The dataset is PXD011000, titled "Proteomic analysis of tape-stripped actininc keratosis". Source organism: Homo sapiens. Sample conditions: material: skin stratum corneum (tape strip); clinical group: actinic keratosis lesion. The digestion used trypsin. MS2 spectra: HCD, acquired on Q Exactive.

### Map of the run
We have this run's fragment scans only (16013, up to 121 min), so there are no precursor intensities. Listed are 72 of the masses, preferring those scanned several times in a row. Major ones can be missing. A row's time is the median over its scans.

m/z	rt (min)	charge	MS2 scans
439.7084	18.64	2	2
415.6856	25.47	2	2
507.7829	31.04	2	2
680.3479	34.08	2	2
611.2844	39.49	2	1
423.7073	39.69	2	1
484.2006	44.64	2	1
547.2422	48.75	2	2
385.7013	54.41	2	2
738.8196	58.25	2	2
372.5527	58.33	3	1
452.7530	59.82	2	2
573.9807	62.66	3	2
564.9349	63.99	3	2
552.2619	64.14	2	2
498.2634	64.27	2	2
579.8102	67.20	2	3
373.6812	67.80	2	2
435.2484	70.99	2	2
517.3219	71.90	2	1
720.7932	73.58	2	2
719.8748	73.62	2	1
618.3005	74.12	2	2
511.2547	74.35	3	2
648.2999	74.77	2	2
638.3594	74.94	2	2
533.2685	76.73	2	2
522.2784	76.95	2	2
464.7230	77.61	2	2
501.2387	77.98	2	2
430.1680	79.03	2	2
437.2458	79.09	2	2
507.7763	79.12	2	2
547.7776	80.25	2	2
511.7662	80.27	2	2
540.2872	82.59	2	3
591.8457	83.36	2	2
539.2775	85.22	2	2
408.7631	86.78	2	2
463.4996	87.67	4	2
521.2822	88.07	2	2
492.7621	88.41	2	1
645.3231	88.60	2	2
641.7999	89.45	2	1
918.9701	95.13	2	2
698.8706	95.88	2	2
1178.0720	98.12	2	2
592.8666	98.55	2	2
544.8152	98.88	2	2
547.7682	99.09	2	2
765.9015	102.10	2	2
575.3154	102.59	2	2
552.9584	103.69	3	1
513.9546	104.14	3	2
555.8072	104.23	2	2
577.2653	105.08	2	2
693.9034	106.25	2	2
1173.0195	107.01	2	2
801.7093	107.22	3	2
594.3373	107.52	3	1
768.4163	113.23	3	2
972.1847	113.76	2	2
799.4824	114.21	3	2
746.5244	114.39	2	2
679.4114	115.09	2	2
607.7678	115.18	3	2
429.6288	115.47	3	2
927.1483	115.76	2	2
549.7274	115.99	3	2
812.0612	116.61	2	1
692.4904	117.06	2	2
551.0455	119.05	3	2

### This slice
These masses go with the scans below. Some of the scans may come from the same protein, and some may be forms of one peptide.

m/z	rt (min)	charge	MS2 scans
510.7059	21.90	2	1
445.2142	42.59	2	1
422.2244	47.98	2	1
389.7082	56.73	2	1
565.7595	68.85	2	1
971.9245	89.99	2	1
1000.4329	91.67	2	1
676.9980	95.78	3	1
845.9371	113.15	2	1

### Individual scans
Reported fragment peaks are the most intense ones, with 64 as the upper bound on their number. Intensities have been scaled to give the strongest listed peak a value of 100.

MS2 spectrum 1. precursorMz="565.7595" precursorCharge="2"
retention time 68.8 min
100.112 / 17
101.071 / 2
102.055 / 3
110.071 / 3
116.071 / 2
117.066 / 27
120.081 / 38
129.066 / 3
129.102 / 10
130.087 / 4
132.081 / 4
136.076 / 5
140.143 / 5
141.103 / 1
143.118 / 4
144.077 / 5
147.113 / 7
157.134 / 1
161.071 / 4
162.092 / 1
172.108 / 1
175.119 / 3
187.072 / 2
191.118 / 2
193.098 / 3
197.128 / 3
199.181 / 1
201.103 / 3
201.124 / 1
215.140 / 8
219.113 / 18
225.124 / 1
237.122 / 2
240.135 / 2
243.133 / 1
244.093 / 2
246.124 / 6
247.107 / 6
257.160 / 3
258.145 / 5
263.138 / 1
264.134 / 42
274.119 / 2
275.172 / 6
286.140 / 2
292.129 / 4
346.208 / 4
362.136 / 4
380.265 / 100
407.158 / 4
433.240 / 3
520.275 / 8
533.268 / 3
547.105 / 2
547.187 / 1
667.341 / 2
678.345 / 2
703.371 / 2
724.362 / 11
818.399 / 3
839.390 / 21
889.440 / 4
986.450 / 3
ID: (cam)-SFDGFSSAQK
Estimated probability: 90%
Source protein: Heme-binding protein 2 (HEBP2, Q9Y5Z4)
Fragment assignments: 264.134 a2, 120.081 immonium F, 117.066 a1, 839.390 y8, 724.362 y7, 129.102 y1-H2O, 520.275 y5, 147.113 y1, 275.172 y2, 258.145 y2-NH3, 130.087 y1-NH3, 292.129 b2, 346.208 y3, 407.158 b3, 433.240 y4, 257.160 y2-H2O, 986.450 y9, 101.071 immonium Q, 274.119 b2-H2O, 667.341 y6

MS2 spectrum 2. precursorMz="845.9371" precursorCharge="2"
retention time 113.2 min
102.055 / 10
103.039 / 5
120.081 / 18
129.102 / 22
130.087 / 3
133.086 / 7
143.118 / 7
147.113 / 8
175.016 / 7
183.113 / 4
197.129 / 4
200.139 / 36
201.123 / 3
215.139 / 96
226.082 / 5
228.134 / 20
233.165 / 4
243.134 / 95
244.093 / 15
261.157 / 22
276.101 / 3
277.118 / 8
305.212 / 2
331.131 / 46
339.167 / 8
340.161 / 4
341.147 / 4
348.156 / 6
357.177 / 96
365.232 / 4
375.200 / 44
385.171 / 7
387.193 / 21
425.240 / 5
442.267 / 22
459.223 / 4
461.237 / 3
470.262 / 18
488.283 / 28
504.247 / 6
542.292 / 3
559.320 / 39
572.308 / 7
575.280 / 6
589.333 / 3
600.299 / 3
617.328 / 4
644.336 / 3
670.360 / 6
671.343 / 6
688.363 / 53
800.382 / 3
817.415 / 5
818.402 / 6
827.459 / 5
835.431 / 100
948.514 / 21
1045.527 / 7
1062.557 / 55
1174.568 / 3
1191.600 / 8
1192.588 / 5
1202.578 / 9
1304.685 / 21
ID: (cam)-GEIFELKAELNNEK
Estimated probability: 20%
Other possibilities: GE(cam)IFELKAELNNEK, 5%
Source protein: AP-2 complex subunit beta (AP2B1, P63010), if the peptide is right
Fragment assignments, taking the likeliest candidate: 357.177 b3, 129.102 y1-H2O, 120.081 immonium F, 244.093 b2, 102.055 immonium E, 147.113 y1, 339.167 b3-H2O, 504.247 b4, 226.082 b2-H2O, 817.415 y7, 617.328 y5, 800.382 y7-NH3, 130.087 y1-NH3, 600.299 y5-NH3

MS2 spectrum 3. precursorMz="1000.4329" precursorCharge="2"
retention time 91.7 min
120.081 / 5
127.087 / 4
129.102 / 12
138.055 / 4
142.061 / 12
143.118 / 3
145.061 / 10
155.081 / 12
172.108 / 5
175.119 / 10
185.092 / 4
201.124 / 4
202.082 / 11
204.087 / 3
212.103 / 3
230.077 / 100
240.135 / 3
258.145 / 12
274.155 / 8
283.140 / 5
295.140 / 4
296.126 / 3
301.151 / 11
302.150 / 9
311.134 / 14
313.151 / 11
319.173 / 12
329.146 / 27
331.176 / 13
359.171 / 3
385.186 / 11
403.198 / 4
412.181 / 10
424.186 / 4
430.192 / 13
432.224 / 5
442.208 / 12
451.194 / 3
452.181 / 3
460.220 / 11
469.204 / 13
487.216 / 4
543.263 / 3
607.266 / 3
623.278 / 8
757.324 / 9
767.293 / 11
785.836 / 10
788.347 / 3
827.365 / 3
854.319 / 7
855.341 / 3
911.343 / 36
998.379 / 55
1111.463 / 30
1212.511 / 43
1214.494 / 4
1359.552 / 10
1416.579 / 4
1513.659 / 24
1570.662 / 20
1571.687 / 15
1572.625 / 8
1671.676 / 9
ID: (cam)-DGVTGPGFTLSGSC(cam)C(cam)QGSR
Estimated probability: 65%
Source protein: Ly6/PLAUR domain-containing protein 3 (LYPD3, O95274), if the peptide is right
Fragment assignments: 230.077 b2, 998.379 y9, 1212.511 y11, 911.343 y8, 1111.463 y10, 329.146 b3, 1513.659 y14, 1570.662 y15, 311.134 b3-H2O, 430.192 b4, 469.204 b5-H2O, 319.173 y3, 155.081 GP internal, 258.145 GVT internal, 202.082 a2, 313.151 TGPG internal, 301.151 a3, 767.293 y6, 1359.552 y12, 785.836 y15(2+), 412.181 b4-H2O, 175.119 y1, 145.061 a1, 302.150 y3-NH3, 757.324 y14(2+), 623.278 b7-H2O, 854.319 y7, 120.081 immonium F, 487.216 b5, 201.124 VT internal, 403.198 PGFT internal, 1416.579 y13, 127.087 GP-CO internal, 212.103 GPG internal, 827.365 y16-H2O(2+), 788.347 b8, 607.266 y5, 240.135 GVT-H2O internal, 359.171 GPGF internal

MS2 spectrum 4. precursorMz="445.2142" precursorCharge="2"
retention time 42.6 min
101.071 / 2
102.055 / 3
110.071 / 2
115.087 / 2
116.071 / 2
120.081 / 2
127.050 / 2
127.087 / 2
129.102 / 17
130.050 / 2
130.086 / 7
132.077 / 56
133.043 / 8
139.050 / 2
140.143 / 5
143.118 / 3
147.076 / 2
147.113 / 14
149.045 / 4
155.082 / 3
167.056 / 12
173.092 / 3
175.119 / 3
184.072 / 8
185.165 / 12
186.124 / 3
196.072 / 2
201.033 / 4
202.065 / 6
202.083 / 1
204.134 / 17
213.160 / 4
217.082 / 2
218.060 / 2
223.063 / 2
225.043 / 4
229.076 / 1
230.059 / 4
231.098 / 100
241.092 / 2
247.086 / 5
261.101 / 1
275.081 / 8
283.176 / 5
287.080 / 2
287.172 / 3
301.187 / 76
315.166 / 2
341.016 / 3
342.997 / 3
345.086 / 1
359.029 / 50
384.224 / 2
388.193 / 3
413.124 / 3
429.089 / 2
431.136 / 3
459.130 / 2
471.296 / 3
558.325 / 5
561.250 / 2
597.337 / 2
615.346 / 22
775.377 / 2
ID: (cam)-GC(cam)GSGLPGK
Estimated probability: 90%
Source protein: Ly6/PLAUR domain-containing protein 3 (LYPD3, O95274)
Fragment assignments: 301.187 y3, 615.346 y7, 204.134 y2, 129.102 y1-H2O, 147.113 y1, 275.081 b2, 133.043 immonium C(cam), 184.072 GSG-H2O internal, 130.086 y1-NH3, 247.086 a2, 558.325 y6, 283.176 y3-H2O, 186.124 y2-H2O, 471.296 y5, 388.193 y8(2+), 597.337 y7-H2O, 315.166 GSGL internal, 775.377 y8, 202.083 GSG internal

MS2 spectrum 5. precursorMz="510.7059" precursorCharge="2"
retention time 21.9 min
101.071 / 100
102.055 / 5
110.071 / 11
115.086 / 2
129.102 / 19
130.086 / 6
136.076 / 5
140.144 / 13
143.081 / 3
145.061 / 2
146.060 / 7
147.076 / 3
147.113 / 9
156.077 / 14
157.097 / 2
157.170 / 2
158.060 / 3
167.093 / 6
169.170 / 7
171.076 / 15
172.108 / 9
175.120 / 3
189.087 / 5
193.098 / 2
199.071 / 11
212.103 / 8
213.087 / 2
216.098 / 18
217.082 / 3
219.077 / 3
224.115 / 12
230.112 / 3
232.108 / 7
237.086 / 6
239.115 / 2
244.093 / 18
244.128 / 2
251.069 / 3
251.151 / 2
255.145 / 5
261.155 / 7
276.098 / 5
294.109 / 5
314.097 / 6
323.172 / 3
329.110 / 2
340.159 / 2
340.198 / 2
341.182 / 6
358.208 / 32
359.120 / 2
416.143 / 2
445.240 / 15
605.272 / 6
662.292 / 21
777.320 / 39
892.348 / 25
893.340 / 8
ID: (cam)-ADDGC(cam)SPNK
Estimated probability: 85%
Source protein: Ly6/PLAUR domain-containing protein 3 (LYPD3, O95274)
Fragment assignments: 101.071 a1, 777.320 y7, 358.208 y3, 892.348 y8, 662.292 y6, 129.102 y1-H2O, 216.098 a2, 244.093 b2, 445.240 y4, 147.113 y1, 212.103 PN internal, 261.155 y2, 130.086 y1-NH3, 341.182 y3-NH3, 605.272 y5, 416.143 b4, 359.120 b3, 340.198 y3-H2O, 244.128 y2-NH3

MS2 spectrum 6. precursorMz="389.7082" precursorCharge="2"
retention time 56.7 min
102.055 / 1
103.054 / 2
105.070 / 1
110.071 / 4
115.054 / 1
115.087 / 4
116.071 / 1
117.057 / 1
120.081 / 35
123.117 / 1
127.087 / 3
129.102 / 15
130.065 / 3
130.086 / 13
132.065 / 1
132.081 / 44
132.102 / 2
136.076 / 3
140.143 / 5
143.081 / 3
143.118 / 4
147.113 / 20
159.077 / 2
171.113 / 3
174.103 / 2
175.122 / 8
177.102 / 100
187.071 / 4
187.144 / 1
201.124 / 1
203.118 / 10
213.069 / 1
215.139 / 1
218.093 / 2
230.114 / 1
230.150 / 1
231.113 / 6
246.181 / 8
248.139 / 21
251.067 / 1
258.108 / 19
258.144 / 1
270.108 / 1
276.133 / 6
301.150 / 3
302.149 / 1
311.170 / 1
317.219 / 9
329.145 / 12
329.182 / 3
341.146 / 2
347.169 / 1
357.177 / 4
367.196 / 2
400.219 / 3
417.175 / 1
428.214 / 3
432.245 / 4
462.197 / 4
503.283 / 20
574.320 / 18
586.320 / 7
ID: (cam)-FAADAVK
Estimated probability: 90%
Source protein: Transaldolase (TALDO1, P37837)
Fragment assignments: 177.102 a1, 120.081 immonium F, 248.139 a2, 147.113 y1, 503.283 y5, 258.108 AAD internal, 574.320 y6, 129.102 y1-H2O, 130.086 y1-NH3, 329.145 AADA internal, 317.219 y3, 246.181 y2, 276.133 b2, 432.245 y4, 143.118 AV-CO internal, 357.177 ADAV internal, 187.071 AD internal, 115.087 AA-CO internal, 462.197 b4, 171.113 AV internal, 143.081 AA internal, 159.077 AD-CO internal, 347.169 b3

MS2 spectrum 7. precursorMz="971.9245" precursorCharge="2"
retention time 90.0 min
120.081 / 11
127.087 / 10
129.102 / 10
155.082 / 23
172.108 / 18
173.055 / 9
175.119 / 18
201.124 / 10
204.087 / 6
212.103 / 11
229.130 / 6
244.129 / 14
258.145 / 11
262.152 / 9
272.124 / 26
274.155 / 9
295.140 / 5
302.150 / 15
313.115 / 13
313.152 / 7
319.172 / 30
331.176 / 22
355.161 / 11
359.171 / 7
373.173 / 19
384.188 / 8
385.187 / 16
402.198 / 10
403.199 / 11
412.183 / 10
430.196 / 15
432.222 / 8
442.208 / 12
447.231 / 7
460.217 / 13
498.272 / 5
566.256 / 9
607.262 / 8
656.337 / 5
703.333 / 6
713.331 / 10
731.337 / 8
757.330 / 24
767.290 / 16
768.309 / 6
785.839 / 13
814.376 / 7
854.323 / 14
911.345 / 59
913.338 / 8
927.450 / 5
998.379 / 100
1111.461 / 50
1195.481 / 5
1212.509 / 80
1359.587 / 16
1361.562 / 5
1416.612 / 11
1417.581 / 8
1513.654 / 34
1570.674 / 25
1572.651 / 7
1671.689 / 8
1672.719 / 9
ID: DGVTGPGFTLSGSC(cam)C(cam)QGSR
Estimated probability: 99%
Source protein: Ly6/PLAUR domain-containing protein 3 (LYPD3, O95274)
Fragment assignments: 998.379 y9, 1212.509 y11, 911.345 y8, 1111.461 y10, 1513.654 y14, 319.172 y3, 272.124 b3, 1570.674 y15, 757.330 y14(2+), 155.082 GP internal, 373.173 b4, 175.119 y1, 767.290 y6, 1359.587 y12, 302.150 PGF internal, 430.196 b5, 854.323 y7, 244.129 a3, 785.839 y15(2+), 1416.612 y13, 212.103 GPG internal, 120.081 immonium F, 355.161 b4-H2O, 258.145 GVT internal, 403.199 PGFT internal, 402.198 a5, 201.124 VT internal, 127.087 GP-CO internal, 412.183 b5-H2O, 713.331 b8-H2O, 262.152 y2, 173.055 b2, 566.256 b7-H2O, 731.337 b8, 607.262 y5, 313.152 TGPG internal, 447.231 y4, 814.376 b9-H2O, 359.171 GPGF internal, 927.450 b10-H2O, 1195.481 y11-NH3

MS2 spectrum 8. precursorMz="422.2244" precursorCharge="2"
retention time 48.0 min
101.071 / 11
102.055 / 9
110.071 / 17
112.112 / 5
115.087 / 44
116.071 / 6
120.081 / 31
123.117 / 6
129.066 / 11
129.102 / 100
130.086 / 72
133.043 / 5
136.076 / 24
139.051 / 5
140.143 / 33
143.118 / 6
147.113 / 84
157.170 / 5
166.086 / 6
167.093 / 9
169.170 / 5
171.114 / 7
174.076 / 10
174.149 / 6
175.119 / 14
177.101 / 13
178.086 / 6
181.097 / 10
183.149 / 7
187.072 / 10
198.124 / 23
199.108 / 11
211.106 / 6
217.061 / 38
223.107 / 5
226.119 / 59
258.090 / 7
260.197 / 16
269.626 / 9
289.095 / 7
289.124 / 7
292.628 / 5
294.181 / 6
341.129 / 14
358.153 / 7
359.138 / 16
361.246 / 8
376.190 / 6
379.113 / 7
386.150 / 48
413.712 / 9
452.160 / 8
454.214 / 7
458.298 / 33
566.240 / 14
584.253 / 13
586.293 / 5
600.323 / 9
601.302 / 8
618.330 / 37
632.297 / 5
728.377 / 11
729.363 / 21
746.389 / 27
ID: PQC(cam)PTIK
Estimated probability: 99%
Source protein: Cathepsin B (CTSB, P07858)
Fragment assignments: 129.102 y1-H2O, 147.113 y1, 130.086 y1-NH3, 226.119 b2, 386.150 b3, 618.330 y5, 458.298 y4, 746.389 y6, 198.124 a2, 729.363 y6-NH3, 260.197 y2, 359.138 C(cam)PT internal, 341.129 C(cam)PT-H2O internal, 566.240 b5-H2O, 584.253 b5, 728.377 y6-H2O, 101.071 immonium Q, 199.108 PT internal, 181.097 PT-H2O internal, 413.712 prec-NH3(2+), 600.323 y5-H2O, 361.246 y3, 601.302 y5-NH3, 358.153 a3, 171.114 PT-CO internal, 289.095 QC(cam) internal, 258.090 C(cam)P internal, 133.043 immonium C(cam)

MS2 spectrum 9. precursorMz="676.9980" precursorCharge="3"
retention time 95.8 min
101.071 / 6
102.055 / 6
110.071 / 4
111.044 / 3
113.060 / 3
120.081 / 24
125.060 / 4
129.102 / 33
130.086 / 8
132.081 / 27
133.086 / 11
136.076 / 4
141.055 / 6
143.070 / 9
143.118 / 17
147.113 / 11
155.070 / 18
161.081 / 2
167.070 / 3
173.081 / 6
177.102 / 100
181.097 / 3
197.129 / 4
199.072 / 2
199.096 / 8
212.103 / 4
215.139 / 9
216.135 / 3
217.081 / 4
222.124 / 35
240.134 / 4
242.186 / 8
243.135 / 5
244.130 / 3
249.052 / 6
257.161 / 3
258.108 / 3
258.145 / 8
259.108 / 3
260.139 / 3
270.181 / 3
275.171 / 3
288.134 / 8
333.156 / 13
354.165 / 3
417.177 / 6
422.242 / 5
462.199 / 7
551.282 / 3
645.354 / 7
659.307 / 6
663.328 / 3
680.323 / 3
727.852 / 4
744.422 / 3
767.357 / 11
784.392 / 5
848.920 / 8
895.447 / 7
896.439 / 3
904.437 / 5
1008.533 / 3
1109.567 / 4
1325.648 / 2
ID: (cam)-FQELESETLKSEEFQK
Estimated probability: 70%
Source protein: Prostatic acid phosphatase (ACP3, P15309), if the peptide is right
Fragment assignments: 177.102 a1, 129.102 y1-H2O, 120.081 immonium F, 333.156 b2, 767.357 y6, 147.113 y1, 215.139 TL internal, 848.920 y14(2+), 130.086 y1-NH3, 242.186 LK internal, 258.145 y2-NH3, 895.447 y7, 462.199 b3, 102.055 immonium E, 101.071 immonium Q, 784.392 y13(2+), 904.437 y15-NH3(2+), 243.135 EL internal, 422.242 y3, 1109.567 y9, 197.129 TL-H2O internal, 727.852 y12(2+), 217.081 ES internal, 275.171 y2, 663.328 y11(2+), 216.135 KS internal, 1008.533 y8, 680.323 y5, 257.161 y2-H2O, 258.108 QE internal, 551.282 y4, 199.072 ES-H2O internal, 1325.648 y11

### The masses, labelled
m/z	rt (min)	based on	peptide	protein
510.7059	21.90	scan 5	(cam)-ADDGC(cam)SPNK	LYPD3
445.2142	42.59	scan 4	(cam)-GC(cam)GSGLPGK	LYPD3
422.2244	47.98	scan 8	PQC(cam)PTIK	CTSB
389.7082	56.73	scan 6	(cam)-FAADAVK	TALDO1
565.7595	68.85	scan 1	(cam)-SFDGFSSAQK	HEBP2
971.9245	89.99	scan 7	DGVTGPGFTLSGSC(cam)C(cam)QGSR	LYPD3
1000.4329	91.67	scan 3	(cam)-DGVTGPGFTLSGSC(cam)C(cam)QGSR (uncertain)	LYPD3, if the peptide is right
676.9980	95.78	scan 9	(cam)-FQELESETLKSEEFQK (uncertain)	ACP3, if the peptide is right
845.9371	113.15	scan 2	(cam)-GEIFELKAELNNEK (only a guess)	AP2B1, if the peptide is right

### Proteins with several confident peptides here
- Scans 4, 5 and 7: 3 peptides of Ly6/PLAUR domain-containing protein 3 (LYPD3, O95274). These scans cover residues 40-48, 81-89 and 202-220 of its 346 residues. Scan 3 may belong here too.